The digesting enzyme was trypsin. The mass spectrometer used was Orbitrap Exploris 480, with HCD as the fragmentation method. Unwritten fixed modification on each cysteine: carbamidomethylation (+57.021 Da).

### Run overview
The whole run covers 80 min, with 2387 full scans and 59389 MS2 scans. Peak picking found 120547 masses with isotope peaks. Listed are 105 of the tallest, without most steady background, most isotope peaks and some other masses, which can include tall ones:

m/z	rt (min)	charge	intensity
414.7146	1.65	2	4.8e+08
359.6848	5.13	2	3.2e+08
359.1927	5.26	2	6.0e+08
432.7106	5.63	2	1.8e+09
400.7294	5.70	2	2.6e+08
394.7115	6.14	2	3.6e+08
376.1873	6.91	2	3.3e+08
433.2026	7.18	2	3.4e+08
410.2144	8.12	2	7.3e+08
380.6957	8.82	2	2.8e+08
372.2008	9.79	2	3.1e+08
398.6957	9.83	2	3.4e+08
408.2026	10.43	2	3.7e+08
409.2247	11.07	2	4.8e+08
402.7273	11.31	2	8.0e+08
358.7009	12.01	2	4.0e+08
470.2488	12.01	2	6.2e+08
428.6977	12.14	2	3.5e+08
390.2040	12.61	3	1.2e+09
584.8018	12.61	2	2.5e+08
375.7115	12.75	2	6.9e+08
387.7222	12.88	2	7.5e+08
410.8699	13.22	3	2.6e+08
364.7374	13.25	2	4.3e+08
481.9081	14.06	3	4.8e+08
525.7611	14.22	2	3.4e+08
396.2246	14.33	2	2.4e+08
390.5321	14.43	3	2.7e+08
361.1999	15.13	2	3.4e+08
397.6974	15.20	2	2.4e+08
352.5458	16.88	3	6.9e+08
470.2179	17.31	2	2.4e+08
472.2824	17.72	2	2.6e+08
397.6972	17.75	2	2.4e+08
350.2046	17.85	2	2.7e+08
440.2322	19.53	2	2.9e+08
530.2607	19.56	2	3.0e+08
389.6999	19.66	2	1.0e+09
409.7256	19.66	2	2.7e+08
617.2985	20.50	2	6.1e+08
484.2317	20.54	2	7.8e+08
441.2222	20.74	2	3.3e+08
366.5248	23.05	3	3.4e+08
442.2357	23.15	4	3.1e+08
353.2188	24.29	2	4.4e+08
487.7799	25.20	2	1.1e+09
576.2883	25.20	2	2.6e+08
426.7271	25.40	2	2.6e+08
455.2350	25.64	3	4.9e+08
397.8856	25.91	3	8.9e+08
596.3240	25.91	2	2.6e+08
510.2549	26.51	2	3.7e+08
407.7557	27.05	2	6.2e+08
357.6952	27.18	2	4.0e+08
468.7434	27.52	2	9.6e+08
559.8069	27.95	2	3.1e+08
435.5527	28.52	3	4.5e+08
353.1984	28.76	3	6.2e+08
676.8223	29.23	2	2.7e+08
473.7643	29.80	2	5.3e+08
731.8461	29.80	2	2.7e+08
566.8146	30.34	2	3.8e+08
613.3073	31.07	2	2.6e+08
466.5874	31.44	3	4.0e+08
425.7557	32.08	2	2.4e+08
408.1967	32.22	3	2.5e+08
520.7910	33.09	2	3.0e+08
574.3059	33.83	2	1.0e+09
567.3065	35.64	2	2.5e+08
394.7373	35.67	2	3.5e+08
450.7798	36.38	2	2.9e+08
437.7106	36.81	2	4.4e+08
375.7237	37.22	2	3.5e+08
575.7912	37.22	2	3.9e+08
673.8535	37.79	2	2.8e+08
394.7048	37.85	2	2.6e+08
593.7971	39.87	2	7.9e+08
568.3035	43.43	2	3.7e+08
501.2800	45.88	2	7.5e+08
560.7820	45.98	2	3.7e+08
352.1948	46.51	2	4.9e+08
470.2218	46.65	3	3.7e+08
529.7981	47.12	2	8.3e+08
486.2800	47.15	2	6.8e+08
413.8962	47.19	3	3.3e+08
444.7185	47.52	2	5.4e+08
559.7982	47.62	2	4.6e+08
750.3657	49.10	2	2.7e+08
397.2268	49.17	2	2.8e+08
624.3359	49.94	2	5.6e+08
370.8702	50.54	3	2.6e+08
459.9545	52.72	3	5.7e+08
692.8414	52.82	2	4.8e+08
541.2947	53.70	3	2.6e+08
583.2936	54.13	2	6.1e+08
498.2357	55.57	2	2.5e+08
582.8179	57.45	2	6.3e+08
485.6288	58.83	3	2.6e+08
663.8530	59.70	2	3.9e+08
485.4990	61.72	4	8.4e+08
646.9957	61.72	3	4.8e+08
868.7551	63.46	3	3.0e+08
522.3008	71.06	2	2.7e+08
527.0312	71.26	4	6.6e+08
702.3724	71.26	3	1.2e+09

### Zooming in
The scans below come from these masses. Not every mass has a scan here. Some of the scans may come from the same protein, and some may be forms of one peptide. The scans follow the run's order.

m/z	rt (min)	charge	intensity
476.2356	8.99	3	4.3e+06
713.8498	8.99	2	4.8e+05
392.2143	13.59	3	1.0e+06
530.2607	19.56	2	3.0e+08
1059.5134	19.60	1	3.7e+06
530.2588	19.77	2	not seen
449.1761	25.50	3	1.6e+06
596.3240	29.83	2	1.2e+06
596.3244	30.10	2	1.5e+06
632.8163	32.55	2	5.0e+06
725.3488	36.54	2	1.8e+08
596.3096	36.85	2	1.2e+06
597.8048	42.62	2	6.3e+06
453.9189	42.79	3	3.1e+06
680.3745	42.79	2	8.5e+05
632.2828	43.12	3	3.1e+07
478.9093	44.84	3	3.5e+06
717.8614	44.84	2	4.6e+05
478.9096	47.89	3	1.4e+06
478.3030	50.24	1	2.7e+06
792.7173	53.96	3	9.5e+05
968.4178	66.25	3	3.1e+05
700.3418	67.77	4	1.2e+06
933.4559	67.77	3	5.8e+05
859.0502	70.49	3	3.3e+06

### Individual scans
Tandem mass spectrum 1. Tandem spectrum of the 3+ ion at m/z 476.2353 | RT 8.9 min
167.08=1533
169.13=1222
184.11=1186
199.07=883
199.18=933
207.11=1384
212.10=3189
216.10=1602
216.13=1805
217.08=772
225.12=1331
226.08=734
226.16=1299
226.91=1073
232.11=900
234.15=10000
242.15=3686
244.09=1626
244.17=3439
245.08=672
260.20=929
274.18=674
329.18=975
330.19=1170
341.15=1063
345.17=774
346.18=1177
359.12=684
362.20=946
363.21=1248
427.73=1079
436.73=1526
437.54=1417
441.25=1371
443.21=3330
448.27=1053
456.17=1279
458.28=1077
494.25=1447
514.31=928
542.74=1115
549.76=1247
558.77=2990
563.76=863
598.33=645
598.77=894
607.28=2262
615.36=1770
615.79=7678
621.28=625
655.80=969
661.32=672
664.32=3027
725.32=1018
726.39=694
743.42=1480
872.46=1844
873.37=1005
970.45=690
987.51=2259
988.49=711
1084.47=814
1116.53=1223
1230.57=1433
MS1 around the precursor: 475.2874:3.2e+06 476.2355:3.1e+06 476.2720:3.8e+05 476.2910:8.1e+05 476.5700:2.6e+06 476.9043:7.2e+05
Fragment assignments: [(169.13, "a2"), (226.16, "y2-H2O"), (244.17, "y2"), (341.15, "internal PNE"), (359.12, "internal NED"), (363.21, "y6-H2O(2+)"), (427.73, "y7-H2O(2+)"), (436.73, "y7(2+)"), (443.21, "y11(3+)"), (456.17, "internal PNED"), (494.25, "y8(2+)"), (514.31, "y4"), (549.76, "y9-H2O(2+)"), (558.77, "y9(2+)"), (598.33, "y5-NH3"), (607.28, "y10-NH3(2+)"), (615.36, "y5"), (615.79, "y10(2+)"), (655.80, "y11-NH3(2+)"), (664.32, "y11(2+)"), (726.39, "y6-NH3"), (743.42, "y6"), (872.46, "y7"), (1116.53, "y9"), (1230.57, "y10")]
Assignment: VPNEDEQTRNPK (confidence 99%)

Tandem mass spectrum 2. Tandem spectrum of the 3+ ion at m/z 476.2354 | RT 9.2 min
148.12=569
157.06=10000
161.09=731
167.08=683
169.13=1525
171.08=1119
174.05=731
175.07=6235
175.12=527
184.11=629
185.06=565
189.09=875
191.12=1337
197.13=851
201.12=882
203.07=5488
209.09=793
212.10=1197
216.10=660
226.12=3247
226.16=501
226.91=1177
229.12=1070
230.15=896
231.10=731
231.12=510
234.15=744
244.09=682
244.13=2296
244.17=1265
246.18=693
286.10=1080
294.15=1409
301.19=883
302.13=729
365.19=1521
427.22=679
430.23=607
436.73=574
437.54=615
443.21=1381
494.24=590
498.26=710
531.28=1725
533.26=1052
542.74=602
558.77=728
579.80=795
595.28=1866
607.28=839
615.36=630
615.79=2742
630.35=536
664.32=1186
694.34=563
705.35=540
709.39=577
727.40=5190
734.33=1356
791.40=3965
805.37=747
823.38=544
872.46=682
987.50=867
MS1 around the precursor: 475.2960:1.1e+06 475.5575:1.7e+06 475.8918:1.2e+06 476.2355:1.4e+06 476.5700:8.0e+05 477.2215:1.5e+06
Same precursor as scan 1 and at about the same time. Recurring here: that scan's y2, y5, y7, y7(2+), y9(2+), y10(2+), y11(2+) and y11(3+).
Fragment assignments: [(169.13, "a2"), (197.13, "b2"), (226.16, "y2-H2O"), (244.17, "y2"), (294.15, "b3-NH3"), (436.73, "y7(2+)"), (443.21, "y11(3+)"), (558.77, "y9(2+)"), (607.28, "y10-NH3(2+)"), (615.36, "y5"), (615.79, "y10(2+)"), (664.32, "y11(2+)"), (872.46, "y7")]
Assignment: VPNEDEQTRNPK (confidence 99%)

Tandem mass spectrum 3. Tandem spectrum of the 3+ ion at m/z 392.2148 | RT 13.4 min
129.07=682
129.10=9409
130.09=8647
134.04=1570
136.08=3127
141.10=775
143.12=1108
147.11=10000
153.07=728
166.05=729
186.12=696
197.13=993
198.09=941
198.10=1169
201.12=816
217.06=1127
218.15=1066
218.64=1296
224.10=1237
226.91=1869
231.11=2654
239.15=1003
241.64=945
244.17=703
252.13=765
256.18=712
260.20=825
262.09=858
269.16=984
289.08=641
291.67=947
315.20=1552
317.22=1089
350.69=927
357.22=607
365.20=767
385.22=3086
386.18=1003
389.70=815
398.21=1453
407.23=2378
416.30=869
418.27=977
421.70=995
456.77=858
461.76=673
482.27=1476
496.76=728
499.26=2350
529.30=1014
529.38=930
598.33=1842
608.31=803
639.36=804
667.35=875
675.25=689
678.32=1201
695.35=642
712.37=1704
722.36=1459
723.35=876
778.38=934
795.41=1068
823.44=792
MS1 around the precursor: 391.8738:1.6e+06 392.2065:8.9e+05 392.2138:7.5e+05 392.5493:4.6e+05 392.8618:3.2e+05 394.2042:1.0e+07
Fragment assignments: [(129.10, "y1-H2O"), (130.09, "y1-NH3"), (147.11, "y1"), (201.12, "y4-NH3(2+)"), (239.15, "b2-NH3"), (241.64, "b4(2+)"), (256.18, "b2"), (260.20, "y2"), (317.22, "y3"), (357.22, "a3"), (385.22, "b3"), (418.27, "y4"), (482.27, "b4"), (529.30, "y5-NH3")]
Assignment: VREPM(ox)QTGIK (confidence 99%)

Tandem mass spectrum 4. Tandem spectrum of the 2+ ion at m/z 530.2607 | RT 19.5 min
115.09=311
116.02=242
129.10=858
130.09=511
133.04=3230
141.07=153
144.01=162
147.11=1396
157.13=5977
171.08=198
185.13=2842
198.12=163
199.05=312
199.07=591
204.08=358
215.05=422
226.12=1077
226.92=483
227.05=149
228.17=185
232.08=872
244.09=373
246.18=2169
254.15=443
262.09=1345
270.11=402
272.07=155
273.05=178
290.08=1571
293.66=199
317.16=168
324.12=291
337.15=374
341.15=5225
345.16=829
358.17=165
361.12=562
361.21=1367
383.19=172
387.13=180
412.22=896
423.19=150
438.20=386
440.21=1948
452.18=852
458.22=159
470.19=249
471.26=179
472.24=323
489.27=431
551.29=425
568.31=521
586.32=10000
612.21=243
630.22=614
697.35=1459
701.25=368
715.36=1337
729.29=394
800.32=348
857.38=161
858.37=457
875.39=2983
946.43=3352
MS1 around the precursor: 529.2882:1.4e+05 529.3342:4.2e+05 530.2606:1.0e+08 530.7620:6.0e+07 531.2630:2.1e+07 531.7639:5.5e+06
Fragment assignments: [(129.10, "y1-H2O"), (130.09, "y1-NH3"), (133.04, "imm. C(cam)"), (147.11, "y1"), (157.13, "a2"), (185.13, "b2"), (198.12, "internal PQ-CO"), (204.08, "internal AC-CO"), (226.12, "internal PQ"), (228.17, "y2-H2O"), (232.08, "internal AC"), (244.09, "internal QD"), (246.18, "y2"), (262.09, "internal CE-CO"), (272.07, "internal CE-H2O"), (290.08, "internal CE"), (293.66, "y5(2+)"), (317.16, "a3"), (341.15, "internal PQD"), (345.16, "b3"), (361.12, "internal ACE"), (361.21, "y3"), (387.13, "internal CEP"), (438.20, "y7(2+)"), (440.21, "internal PQDV"), (470.19, "internal EPQD"), (471.26, "y4-H2O"), (472.24, "y4-NH3"), (489.27, "y4"), (568.31, "y5-H2O"), (586.32, "y5"), (697.35, "y6-H2O"), (715.36, "y6"), (857.38, "y7-H2O"), (858.37, "y7-NH3"), (875.39, "y7"), (946.43, "y8")]
Assignment: IACEPQDVK (confidence 99%)

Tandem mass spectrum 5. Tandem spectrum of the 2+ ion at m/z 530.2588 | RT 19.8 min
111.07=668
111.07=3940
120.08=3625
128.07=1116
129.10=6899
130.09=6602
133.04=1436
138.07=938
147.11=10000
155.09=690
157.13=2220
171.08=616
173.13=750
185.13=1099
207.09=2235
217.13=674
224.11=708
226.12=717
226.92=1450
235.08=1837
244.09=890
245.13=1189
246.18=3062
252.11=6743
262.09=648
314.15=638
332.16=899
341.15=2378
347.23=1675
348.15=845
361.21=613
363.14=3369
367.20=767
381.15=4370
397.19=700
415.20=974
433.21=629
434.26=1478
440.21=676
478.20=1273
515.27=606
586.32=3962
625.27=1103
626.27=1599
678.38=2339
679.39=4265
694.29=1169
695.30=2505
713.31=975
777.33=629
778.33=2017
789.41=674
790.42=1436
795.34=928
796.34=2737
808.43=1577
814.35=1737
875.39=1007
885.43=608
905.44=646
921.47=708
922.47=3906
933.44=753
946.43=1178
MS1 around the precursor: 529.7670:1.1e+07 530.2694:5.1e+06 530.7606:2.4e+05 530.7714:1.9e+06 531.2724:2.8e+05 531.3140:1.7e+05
The same precursor as scan 4 and at about the same time. Shared peaks include scan 4's b2, y1, y2, y3, y5, y7 and y8.
Fragment assignments: [(129.10, "y1-H2O"), (130.09, "y1-NH3"), (133.04, "imm. C(cam)"), (147.11, "y1"), (157.13, "a2"), (185.13, "b2"), (246.18, "y2"), (341.15, "internal PQD"), (361.21, "y3"), (440.21, "internal PQDV"), (586.32, "y5"), (875.39, "y7"), (946.43, "y8")]
Assignment: IACEPQDVK (confidence 99%)

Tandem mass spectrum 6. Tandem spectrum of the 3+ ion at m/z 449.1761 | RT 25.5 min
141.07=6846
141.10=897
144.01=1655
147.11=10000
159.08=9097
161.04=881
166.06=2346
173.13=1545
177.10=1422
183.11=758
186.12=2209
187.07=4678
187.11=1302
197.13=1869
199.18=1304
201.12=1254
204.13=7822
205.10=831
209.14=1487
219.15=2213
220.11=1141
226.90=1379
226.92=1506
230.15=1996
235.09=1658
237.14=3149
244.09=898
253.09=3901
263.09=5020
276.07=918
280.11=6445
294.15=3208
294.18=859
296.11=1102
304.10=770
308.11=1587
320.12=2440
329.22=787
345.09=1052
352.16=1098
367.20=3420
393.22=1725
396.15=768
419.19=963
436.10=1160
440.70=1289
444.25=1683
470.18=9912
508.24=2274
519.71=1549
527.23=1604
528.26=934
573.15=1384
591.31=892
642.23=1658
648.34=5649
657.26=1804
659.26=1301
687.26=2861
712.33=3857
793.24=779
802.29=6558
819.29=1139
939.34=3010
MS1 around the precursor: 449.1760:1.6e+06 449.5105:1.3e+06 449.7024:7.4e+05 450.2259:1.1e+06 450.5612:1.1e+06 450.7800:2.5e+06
Fragment assignments: [(147.11, "y1"), (186.12, "y2-H2O"), (187.11, "y2-NH3"), (204.13, "y2"), (280.11, "a2"), (308.11, "b2"), (352.16, "internal VHD"), (367.20, "y3"), (436.10, "internal DCC"), (470.18, "y7(2+)"), (519.71, "y8(2+)"), (527.23, "y4"), (573.15, "internal HDCC"), (659.26, "b5"), (687.26, "y5"), (802.29, "y6"), (819.29, "b6"), (939.34, "y7")]
Assignment: CFVHDCCYGK (confidence 99%)

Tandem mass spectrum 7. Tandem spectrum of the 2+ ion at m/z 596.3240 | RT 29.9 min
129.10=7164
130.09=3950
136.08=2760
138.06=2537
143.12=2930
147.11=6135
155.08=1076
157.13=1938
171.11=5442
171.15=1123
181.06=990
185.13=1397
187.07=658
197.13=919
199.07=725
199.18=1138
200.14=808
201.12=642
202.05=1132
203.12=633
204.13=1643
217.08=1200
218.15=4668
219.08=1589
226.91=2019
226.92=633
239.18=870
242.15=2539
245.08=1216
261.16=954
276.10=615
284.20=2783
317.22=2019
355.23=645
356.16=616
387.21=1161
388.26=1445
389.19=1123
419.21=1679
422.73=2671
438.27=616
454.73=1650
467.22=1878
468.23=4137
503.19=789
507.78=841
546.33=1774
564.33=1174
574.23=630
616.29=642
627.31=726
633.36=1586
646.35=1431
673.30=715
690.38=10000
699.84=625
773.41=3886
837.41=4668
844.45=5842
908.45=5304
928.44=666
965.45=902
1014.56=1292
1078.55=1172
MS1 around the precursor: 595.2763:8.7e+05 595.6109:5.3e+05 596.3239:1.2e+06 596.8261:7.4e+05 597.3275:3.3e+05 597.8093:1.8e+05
Fragment assignments: [(129.10, "y1-H2O"), (130.09, "y1-NH3"), (143.12, "a2"), (147.11, "y1"), (157.13, "internal IA-CO"), (171.11, "b2"), (185.13, "internal IA"), (200.14, "y2-H2O"), (201.12, "y2-NH3"), (218.15, "y2"), (219.08, "internal AM(ox)"), (242.15, "internal GIA"), (276.10, "internal AM(ox)G"), (284.20, "b3"), (317.22, "y3"), (355.23, "b4"), (387.21, "y9-CH4SO(2+)"), (388.26, "y4"), (389.19, "internal GIAM(ox)"), (419.21, "y9(2+)"), (422.73, "y10-CH4SO(2+)"), (438.27, "b5-CH4SO"), (454.73, "y10(2+)"), (546.33, "y6"), (564.33, "p-CH4SO(2+)"), (633.36, "y7"), (690.38, "y8"), (773.41, "y9-CH4SO"), (837.41, "y9"), (844.45, "y10-CH4SO"), (908.45, "y10"), (1014.56, "y12-CH4SO"), (1078.55, "y12")]
Assignment: IGIAM(ox)GSGTAVAK (confidence 99%)

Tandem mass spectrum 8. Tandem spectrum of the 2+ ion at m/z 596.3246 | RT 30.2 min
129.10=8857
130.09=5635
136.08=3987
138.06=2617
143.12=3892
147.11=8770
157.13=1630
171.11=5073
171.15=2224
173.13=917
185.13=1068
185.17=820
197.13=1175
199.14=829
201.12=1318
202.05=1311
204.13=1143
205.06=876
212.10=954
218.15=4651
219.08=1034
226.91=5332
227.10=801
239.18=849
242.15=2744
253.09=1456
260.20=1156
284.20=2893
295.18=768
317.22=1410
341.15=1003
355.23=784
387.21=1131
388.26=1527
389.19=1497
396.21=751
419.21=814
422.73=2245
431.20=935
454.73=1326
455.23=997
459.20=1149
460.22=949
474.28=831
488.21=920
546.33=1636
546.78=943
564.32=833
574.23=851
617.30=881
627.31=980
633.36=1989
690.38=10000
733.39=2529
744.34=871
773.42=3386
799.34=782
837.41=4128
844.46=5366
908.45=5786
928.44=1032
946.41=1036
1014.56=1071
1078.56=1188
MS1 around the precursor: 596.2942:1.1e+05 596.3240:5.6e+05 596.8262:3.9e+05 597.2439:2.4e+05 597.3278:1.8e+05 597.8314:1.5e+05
Same precursor as scan 7 and at about the same time. Recurring here: scan 7's y6, y7, y8, y9, y9(2+), y10, y10(2+) and y12.
Fragment assignments: [(129.10, "y1-H2O"), (130.09, "y1-NH3"), (143.12, "a2"), (147.11, "y1"), (157.13, "internal IA-CO"), (171.11, "b2"), (185.13, "internal IA"), (201.12, "y2-NH3"), (205.06, "internal M(ox)G"), (218.15, "y2"), (219.08, "internal AM(ox)"), (242.15, "internal GIA"), (284.20, "b3"), (317.22, "y3"), (355.23, "b4"), (387.21, "y9-CH4SO(2+)"), (388.26, "y4"), (389.19, "internal GIAM(ox)"), (419.21, "y9(2+)"), (422.73, "y10-CH4SO(2+)"), (454.73, "y10(2+)"), (546.33, "y6"), (564.32, "p-CH4SO(2+)"), (633.36, "y7"), (690.38, "y8"), (773.42, "y9-CH4SO"), (837.41, "y9"), (844.46, "y10-CH4SO"), (908.45, "y10"), (1014.56, "y12-CH4SO"), (1078.56, "y12")]
Assignment: IGIAM(ox)GSGTAVAK (confidence 99%)

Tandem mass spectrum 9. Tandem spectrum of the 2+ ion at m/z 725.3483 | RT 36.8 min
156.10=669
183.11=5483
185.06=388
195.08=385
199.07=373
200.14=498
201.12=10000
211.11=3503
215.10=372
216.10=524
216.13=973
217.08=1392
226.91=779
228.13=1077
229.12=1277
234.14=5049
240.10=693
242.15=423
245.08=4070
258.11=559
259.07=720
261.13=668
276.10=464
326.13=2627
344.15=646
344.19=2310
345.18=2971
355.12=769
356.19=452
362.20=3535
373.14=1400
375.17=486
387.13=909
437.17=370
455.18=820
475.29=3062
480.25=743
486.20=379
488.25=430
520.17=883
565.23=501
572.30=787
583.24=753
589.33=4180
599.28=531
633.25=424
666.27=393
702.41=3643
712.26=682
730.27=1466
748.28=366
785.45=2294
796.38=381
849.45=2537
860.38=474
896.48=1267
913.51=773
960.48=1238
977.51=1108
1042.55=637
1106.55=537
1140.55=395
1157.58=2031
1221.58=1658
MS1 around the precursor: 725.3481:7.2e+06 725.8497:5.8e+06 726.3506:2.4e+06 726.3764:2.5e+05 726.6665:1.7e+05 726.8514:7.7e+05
Fragment assignments: [(201.12, "a2"), (211.11, "b2-H2O"), (229.12, "b2"), (326.13, "b3-H2O"), (344.15, "b3"), (355.12, "internal DEQ-H2O"), (356.19, "internal IQN"), (373.14, "internal DEQ"), (455.18, "b4-H2O"), (583.24, "b5-H2O"), (849.45, "y7"), (960.48, "y8-NH3"), (977.51, "y8"), (1106.55, "y9"), (1221.58, "y10")]
Assignment: EVDEQM(diox)LAIQNK (confidence 40%)

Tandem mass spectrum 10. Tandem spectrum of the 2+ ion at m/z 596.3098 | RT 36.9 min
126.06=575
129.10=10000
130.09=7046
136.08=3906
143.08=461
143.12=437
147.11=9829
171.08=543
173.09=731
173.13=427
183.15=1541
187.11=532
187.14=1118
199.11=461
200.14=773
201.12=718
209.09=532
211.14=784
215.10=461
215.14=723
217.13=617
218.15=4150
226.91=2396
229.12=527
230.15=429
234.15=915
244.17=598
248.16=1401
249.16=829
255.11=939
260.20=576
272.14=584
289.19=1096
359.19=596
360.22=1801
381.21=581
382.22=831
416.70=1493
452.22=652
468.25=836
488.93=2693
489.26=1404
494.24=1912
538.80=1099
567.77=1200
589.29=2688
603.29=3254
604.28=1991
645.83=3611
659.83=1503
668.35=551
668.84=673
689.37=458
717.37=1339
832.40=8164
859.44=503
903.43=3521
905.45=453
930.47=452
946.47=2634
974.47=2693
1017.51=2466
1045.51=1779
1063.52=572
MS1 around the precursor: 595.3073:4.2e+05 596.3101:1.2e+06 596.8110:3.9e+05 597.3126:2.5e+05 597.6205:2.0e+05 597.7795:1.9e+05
Fragment assignments: [(129.10, "y1-H2O"), (130.09, "y1-NH3"), (143.08, "internal AA"), (147.11, "y1"), (200.14, "y2-H2O"), (201.12, "y2-NH3"), (218.15, "y2"), (229.12, "internal LD"), (255.11, "b2-NH3"), (272.14, "b2"), (289.19, "y3"), (359.19, "b7(2+)"), (360.22, "y4"), (416.70, "b8(2+)"), (452.22, "b9(2+)"), (538.80, "y11(2+)"), (604.28, "b6"), (717.37, "b7"), (832.40, "b8"), (903.43, "b9"), (946.47, "a10"), (974.47, "b10"), (1017.51, "a11"), (1045.51, "b11")]
Assignment: DRFGGALDAAAK (confidence 99%)

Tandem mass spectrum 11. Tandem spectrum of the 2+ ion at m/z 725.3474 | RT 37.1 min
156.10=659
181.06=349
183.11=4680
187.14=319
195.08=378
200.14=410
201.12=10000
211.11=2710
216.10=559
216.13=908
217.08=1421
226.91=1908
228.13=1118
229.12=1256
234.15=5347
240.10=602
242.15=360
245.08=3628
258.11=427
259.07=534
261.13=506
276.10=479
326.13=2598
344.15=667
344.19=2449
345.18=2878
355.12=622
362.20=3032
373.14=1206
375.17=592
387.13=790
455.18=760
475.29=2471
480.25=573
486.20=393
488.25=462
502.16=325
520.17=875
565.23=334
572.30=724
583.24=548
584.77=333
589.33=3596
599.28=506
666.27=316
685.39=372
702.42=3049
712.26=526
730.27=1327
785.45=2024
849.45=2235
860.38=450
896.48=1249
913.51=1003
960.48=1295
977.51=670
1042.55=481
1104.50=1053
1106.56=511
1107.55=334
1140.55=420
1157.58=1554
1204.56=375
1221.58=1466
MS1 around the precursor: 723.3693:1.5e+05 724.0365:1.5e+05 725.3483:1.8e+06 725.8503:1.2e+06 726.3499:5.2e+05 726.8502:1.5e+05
Fragment assignments: [(201.12, "a2"), (211.11, "b2-H2O"), (229.12, "b2"), (326.13, "b3-H2O"), (344.15, "b3"), (355.12, "internal DEQ-H2O"), (373.14, "internal DEQ"), (455.18, "b4-H2O"), (583.24, "b5-H2O"), (849.45, "y7"), (960.48, "y8-NH3"), (977.51, "y8"), (1106.56, "y9"), (1204.56, "y10-NH3"), (1221.58, "y10")]
Assignment: EVDEQM(diox)LAIQNK (confidence 40%)

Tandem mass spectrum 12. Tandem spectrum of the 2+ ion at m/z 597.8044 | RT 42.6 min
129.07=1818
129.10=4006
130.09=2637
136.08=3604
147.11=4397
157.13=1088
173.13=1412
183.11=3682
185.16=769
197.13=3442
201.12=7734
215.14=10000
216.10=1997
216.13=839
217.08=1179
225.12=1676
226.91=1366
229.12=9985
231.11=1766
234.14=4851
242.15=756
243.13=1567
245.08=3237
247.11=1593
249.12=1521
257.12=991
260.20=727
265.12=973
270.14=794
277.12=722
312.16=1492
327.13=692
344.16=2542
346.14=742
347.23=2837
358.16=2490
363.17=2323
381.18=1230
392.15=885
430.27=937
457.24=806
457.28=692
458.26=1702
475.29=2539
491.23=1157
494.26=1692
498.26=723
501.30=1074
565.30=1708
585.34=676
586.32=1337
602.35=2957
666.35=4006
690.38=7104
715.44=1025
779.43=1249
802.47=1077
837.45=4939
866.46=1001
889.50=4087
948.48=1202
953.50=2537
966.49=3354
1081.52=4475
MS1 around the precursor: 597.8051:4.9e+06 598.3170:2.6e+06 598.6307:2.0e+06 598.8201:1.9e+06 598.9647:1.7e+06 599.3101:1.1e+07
Fragment assignments: [(129.10, "y1-H2O"), (130.09, "y1-NH3"), (147.11, "y1"), (201.12, "a2"), (216.10, "internal SQ"), (216.13, "y2-H2O"), (217.08, "internal DE-CO"), (229.12, "b2"), (234.14, "y2"), (242.15, "internal QL"), (245.08, "internal DE"), (249.12, "internal EF-CO"), (257.12, "internal QQ"), (277.12, "internal EF"), (344.16, "internal SQQ"), (347.23, "y3"), (358.16, "b3"), (363.17, "internal FSQ"), (392.15, "internal DEF"), (457.24, "internal SQQL"), (457.28, "y4-H2O"), (458.26, "y4-NH3"), (475.29, "y4"), (491.23, "internal FSQQ"), (585.34, "y5-H2O"), (586.32, "y5-NH3"), (690.38, "y6"), (837.45, "y7"), (948.48, "y8-H2O"), (966.49, "y8"), (1081.52, "y9")]
Assignment: LDEFSQQLSK (confidence 99%)

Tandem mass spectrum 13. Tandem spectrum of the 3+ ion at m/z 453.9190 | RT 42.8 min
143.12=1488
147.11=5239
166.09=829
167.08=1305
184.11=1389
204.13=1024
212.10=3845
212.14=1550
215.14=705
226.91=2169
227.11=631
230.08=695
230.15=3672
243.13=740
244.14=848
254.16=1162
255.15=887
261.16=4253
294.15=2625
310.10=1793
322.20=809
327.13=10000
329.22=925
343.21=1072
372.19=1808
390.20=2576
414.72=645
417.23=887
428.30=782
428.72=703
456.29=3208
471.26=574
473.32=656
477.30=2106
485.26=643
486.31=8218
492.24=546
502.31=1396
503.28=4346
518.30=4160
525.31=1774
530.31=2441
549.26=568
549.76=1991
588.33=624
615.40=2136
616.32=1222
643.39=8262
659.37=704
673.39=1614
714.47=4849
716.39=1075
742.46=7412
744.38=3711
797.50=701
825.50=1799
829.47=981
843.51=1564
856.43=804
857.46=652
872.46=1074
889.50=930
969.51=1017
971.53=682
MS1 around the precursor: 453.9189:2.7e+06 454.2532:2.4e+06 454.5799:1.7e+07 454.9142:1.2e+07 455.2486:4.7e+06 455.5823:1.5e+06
Fragment assignments: [(147.11, "y1"), (204.13, "y2"), (227.11, "b2-NH3"), (244.14, "b2"), (261.16, "y3"), (343.21, "b3"), (372.19, "y4-H2O"), (390.20, "y4"), (428.30, "a4"), (456.29, "b4"), (503.28, "y5"), (673.39, "y7"), (716.39, "a7"), (744.38, "b7"), (829.47, "a8"), (857.46, "b8")]
Assignment: SRVLCAGILEGGK (confidence 99%)

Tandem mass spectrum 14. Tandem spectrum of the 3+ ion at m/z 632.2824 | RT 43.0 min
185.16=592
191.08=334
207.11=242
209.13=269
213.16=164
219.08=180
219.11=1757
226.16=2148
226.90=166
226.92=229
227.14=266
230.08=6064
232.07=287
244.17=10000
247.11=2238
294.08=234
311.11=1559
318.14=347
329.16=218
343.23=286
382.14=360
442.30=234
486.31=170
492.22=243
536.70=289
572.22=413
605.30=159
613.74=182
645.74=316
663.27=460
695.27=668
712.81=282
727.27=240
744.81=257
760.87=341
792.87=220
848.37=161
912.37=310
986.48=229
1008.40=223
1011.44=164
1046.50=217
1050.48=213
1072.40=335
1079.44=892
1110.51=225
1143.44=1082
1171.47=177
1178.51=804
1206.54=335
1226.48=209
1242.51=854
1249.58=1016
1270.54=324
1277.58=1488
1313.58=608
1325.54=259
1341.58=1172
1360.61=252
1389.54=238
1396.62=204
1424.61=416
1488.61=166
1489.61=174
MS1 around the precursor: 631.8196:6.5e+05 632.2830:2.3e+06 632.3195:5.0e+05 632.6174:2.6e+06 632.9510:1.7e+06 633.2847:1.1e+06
Fragment assignments: [(226.16, "y2-H2O"), (227.14, "y2-NH3"), (244.17, "y2"), (247.11, "b2-CH4SO"), (311.11, "b2"), (318.14, "b3-CH4SO"), (329.16, "internal RGD"), (343.23, "y3"), (382.14, "b3"), (442.30, "y4"), (492.22, "internal YRGD"), (727.27, "b11(2+)"), (760.87, "y13-CH4SO(2+)"), (792.87, "y13(2+)"), (1389.54, "b11-CH4SO"), (1488.61, "b12-CH4SO"), (1489.61, "b12-CH4SO+i")]
Assignment: YM(ox)ACCM(ox)LYRGDVVPK (confidence 90%)

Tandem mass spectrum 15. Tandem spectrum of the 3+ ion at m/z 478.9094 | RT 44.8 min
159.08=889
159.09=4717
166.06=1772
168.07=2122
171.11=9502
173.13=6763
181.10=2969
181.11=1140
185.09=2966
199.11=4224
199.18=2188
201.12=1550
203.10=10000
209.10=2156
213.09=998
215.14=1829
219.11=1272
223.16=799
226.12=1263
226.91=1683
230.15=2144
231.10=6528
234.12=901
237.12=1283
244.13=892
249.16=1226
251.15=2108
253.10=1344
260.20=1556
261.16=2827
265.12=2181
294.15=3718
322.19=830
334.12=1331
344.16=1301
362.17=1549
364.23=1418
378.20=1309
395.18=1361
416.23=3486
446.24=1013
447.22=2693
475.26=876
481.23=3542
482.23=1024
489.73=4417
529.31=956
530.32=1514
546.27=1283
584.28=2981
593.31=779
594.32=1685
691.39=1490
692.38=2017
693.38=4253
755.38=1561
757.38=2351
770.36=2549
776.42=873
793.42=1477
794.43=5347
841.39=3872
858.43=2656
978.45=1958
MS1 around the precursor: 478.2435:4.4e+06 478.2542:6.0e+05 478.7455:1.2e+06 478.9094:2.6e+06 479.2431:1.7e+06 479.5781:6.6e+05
Fragment assignments: [(159.09, "imm. W"), (203.10, "a2"), (213.09, "b2-H2O"), (231.10, "b2"), (244.13, "y2-NH3"), (261.16, "y2"), (322.19, "internal IHA"), (364.23, "internal IIH"), (395.18, "internal HAW"), (447.22, "y4"), (489.73, "y8(2+)"), (546.27, "y9(2+)"), (584.28, "y5"), (770.36, "y6"), (841.39, "y7"), (978.45, "y8")]
Assignment: TEIIHAWHGENK (confidence 99%)

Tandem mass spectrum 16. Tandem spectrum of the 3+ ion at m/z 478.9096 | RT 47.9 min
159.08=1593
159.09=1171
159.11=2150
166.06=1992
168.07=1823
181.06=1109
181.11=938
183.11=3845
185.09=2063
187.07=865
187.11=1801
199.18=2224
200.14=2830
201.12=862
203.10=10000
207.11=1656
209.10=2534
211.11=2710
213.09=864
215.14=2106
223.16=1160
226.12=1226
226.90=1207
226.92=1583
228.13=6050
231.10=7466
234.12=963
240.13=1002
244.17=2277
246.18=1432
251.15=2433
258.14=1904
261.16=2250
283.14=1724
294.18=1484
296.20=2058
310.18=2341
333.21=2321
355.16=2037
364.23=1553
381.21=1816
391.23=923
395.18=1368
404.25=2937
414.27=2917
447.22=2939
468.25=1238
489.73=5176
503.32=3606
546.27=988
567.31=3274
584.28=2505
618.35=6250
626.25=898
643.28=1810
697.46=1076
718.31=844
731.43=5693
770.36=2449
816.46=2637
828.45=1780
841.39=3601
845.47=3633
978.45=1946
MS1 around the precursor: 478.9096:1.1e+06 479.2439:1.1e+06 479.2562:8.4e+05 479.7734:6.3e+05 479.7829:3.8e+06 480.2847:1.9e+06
Same precursor as scan 15, but 3 min later. The peaks in common include that scan's b2, y2, y4, y5, y6, y7, y8 and y8(2+).
Fragment assignments: [(159.09, "imm. W"), (203.10, "a2"), (213.09, "b2-H2O"), (231.10, "b2"), (261.16, "y2"), (364.23, "internal IIH"), (395.18, "internal HAW"), (447.22, "y4"), (489.73, "y8(2+)"), (584.28, "y5"), (770.36, "y6"), (841.39, "y7"), (978.45, "y8")]
Assignment: TEIIHAWHGENK (confidence 99%)

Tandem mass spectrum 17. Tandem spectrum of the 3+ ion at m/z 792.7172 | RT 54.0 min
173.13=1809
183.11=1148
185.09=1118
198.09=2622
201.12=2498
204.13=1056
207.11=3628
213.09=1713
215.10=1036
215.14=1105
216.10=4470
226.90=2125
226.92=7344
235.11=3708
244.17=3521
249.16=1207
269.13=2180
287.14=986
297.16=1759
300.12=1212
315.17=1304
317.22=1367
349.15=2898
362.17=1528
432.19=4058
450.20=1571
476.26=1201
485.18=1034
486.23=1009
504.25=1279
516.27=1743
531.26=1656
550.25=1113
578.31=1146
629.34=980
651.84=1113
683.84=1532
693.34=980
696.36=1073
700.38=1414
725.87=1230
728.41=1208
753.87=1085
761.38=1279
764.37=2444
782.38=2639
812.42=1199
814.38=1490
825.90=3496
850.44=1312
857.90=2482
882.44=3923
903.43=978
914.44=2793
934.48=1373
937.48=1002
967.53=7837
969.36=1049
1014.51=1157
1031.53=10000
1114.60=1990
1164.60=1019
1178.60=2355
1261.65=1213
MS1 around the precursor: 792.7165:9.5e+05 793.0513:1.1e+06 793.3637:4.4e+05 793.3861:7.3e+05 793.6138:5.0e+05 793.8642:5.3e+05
Fragment assignments: [(207.11, "a2"), (235.11, "b2"), (269.13, "internal ANT-H2O"), (287.14, "internal ANT"), (297.16, "internal NTV-H2O"), (315.17, "internal NTV"), (349.15, "b3"), (432.19, "b4-H2O"), (450.20, "b4"), (516.27, "y9(2+)"), (531.26, "b5-H2O"), (578.31, "y4"), (629.34, "y5-CH4SO"), (693.34, "y5"), (700.38, "y6-CH4SO"), (764.37, "y6"), (782.38, "y15-CH4SO(2+)"), (814.38, "y15(2+)"), (825.90, "y16-CH4SO(2+)"), (857.90, "y16(2+)"), (882.44, "y17-CH4SO(2+)"), (914.44, "y17(2+)"), (934.48, "y8"), (967.53, "y9-CH4SO"), (1031.53, "y9"), (1261.65, "y11-CH4SO")]
Assignment: YANTVLSGGSTMYPGIADRM(ox)QK (confidence 99%)

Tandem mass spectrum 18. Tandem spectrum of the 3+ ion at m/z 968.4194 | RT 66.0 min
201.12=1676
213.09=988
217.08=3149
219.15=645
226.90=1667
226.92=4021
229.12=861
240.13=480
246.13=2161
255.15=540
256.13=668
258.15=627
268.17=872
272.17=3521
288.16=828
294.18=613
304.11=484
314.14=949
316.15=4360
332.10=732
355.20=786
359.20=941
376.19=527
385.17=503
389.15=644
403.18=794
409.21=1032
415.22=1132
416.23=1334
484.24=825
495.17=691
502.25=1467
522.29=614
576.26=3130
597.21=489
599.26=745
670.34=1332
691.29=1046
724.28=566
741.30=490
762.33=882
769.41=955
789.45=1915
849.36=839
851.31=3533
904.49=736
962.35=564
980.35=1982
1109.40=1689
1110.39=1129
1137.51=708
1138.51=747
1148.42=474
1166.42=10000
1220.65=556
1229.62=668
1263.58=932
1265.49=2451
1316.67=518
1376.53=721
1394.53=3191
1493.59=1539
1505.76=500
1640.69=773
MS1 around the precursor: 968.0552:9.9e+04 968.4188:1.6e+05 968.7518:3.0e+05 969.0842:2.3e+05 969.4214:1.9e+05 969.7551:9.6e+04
Fragment assignments: [(201.12, "internal VE-CO"), (217.08, "b2"), (229.12, "internal VE"), (255.15, "y2-NH3"), (256.13, "internal SPA"), (268.17, "internal PAV"), (272.17, "y2"), (288.16, "a3"), (316.15, "b3"), (332.10, "internal CGN"), (355.20, "internal VSPA"), (359.20, "y3"), (376.19, "internal FVE"), (415.22, "b4"), (416.23, "y4"), (484.24, "b5-H2O"), (495.17, "internal CGNY"), (502.25, "b5"), (576.26, "y5"), (599.26, "internal PAVCGN"), (670.34, "b7"), (691.29, "y6"), (769.41, "b8"), (851.31, "y7"), (962.35, "y8-H2O"), (980.35, "y8"), (1109.40, "y9"), (1148.42, "y10-H2O"), (1166.42, "y10"), (1263.58, "b12"), (1265.49, "y11"), (1376.53, "y12-H2O"), (1394.53, "y12"), (1493.59, "y13")]
Assignment: TDVVSPAVCGNYFVEVGEECDCGSPR (confidence 99%)

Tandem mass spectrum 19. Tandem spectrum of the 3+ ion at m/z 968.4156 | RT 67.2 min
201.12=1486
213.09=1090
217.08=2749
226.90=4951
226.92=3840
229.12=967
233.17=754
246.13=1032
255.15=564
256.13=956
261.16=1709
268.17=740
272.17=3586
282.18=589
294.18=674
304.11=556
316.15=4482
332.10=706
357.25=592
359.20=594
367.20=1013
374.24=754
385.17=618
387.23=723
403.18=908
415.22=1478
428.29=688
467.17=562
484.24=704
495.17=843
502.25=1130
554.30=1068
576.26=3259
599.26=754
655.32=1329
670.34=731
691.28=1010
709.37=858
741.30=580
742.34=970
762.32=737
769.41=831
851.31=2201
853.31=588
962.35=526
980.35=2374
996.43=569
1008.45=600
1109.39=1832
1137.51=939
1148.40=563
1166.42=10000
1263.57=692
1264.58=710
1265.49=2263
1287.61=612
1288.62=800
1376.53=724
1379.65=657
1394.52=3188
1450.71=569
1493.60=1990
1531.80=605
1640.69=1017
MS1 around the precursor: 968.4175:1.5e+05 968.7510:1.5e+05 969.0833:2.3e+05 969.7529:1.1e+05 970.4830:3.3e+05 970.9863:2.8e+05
Same precursor as scan 18. The peaks in common include that scan's y6, y7, y8, y9, y10, y11, y12 and y13.
Fragment assignments: [(201.12, "internal VE-CO"), (217.08, "b2"), (229.12, "internal VE"), (255.15, "y2-NH3"), (256.13, "internal SPA"), (268.17, "internal PAV"), (272.17, "y2"), (316.15, "b3"), (332.10, "internal CGN"), (359.20, "y3"), (387.23, "a4"), (415.22, "b4"), (484.24, "b5-H2O"), (495.17, "internal CGNY"), (502.25, "b5"), (576.26, "y5"), (599.26, "internal PAVCGN"), (670.34, "b7"), (691.28, "y6"), (769.41, "b8"), (851.31, "y7"), (962.35, "y8-H2O"), (980.35, "y8"), (1109.39, "y9"), (1148.40, "y10-H2O"), (1166.42, "y10"), (1263.57, "b12"), (1264.58, "b12+i"), (1265.49, "y11"), (1376.53, "y12-H2O"), (1394.52, "y12"), (1493.60, "y13"), (1640.69, "y14")]
Assignment: TDVVSPAVCGNYFVEVGEECDCGSPR (confidence 99%)

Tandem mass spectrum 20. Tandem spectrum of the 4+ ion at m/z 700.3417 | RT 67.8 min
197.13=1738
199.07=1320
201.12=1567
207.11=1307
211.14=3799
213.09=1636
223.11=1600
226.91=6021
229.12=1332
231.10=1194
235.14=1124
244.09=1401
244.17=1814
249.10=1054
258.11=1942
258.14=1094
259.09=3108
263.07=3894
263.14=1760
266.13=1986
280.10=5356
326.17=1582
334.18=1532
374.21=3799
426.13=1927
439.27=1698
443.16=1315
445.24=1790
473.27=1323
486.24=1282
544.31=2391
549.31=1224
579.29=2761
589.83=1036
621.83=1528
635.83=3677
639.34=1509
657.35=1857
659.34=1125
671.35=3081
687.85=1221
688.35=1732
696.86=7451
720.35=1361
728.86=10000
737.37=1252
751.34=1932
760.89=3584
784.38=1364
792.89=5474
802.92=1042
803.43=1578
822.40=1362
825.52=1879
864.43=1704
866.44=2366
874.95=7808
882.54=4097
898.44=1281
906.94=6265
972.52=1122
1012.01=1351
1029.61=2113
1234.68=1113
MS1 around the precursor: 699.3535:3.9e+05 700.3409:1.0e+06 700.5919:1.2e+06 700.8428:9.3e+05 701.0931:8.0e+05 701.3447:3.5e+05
Fragment assignments: [(263.07, "y2-NH3"), (280.10, "y2"), (326.17, "internal LDP"), (334.18, "internal YVA"), (374.21, "internal PIY"), (426.13, "y3-NH3"), (443.16, "y3"), (473.27, "internal PIYV"), (486.24, "b12(3+)"), (544.31, "internal PIYVA"), (579.29, "b9(2+)"), (635.83, "b10(2+)"), (671.35, "b11(2+)"), (720.35, "b12-NH3(2+)"), (728.86, "b12(2+)"), (784.38, "b13-NH3(2+)"), (792.89, "b13(2+)"), (898.44, "b15-NH3(2+)"), (906.94, "b15(2+)"), (1012.01, "b17(2+)")]
Assignment: QRM(ox)HLRDGFLADQLDPIYVAYNM(ox) (confidence 90%)

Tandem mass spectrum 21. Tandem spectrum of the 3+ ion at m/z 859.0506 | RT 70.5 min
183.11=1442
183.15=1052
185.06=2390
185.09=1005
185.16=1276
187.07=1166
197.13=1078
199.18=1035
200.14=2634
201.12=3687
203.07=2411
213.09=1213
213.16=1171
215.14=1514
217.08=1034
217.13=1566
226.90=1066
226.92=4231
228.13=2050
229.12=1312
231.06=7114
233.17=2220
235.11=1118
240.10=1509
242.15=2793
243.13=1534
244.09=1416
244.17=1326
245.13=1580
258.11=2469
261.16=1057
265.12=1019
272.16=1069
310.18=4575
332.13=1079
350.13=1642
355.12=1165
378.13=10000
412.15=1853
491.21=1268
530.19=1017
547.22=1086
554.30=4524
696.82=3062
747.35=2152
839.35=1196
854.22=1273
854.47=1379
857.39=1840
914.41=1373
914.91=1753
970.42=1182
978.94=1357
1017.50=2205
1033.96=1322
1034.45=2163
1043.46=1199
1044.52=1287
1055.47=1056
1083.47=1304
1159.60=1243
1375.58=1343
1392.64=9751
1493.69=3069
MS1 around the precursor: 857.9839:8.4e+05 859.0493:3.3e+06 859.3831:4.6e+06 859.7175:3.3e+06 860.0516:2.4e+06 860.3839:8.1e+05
Fragment assignments: [(203.07, "a2"), (217.13, "internal PF-CO"), (231.06, "b2"), (233.17, "internal FL-CO"), (242.15, "internal LQ"), (244.09, "internal QN(deam)"), (245.13, "internal PF"), (261.16, "internal FL"), (265.12, "internal YT"), (310.18, "y2"), (350.13, "a3"), (378.13, "b3"), (491.21, "b4"), (554.30, "y4"), (696.82, "y10(2+)"), (747.35, "y11(2+)"), (839.35, "internal PYDRFC"), (857.39, "y13(2+)"), (914.91, "y14(2+)"), (970.42, "y15-NH3(2+)"), (978.94, "y15(2+)"), (1017.50, "y7"), (1033.96, "y16-H2O(2+)"), (1034.45, "y16-NH3(2+)"), (1392.64, "y10"), (1493.69, "y11")]
Assignment: DDFLQQN(deam)GYTPYDRFCPFYK (confidence 65%); DDFLQQ(deam)NGYTPYDRFCPFYK (confidence 20%); DDFLQQNGYTPYDRFCPFYK picked at isotope +1 (confidence 10%)

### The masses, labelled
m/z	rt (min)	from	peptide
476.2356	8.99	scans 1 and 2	VPNEDEQTRNPK
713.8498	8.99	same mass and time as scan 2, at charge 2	VPNEDEQTRNPK
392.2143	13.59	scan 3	VREPM(ox)QTGIK
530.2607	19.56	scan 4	IACEPQDVK
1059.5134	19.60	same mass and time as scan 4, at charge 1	IACEPQDVK
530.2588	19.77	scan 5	IACEPQDVK
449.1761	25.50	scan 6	CFVHDCCYGK
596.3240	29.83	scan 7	IGIAM(ox)GSGTAVAK
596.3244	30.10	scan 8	IGIAM(ox)GSGTAVAK
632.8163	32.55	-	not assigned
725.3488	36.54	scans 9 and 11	EVDEQM(diox)LAIQNK (only a guess)
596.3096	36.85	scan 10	DRFGGALDAAAK
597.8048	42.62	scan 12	LDEFSQQLSK
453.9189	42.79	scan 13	SRVLCAGILEGGK
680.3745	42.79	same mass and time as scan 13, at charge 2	SRVLCAGILEGGK
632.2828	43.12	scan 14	YM(ox)ACCM(ox)LYRGDVVPK
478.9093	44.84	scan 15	TEIIHAWHGENK
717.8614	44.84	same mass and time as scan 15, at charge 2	TEIIHAWHGENK
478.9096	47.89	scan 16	TEIIHAWHGENK
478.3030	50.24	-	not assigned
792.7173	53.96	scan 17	YANTVLSGGSTMYPGIADRM(ox)QK
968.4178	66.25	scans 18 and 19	TDVVSPAVCGNYFVEVGEECDCGSPR
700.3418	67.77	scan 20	QRM(ox)HLRDGFLADQLDPIYVAYNM(ox)
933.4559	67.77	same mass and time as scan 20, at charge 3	QRM(ox)HLRDGFLADQLDPIYVAYNM(ox)
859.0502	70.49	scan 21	DDFLQQN(deam)GYTPYDRFCPFYK (modification uncertain)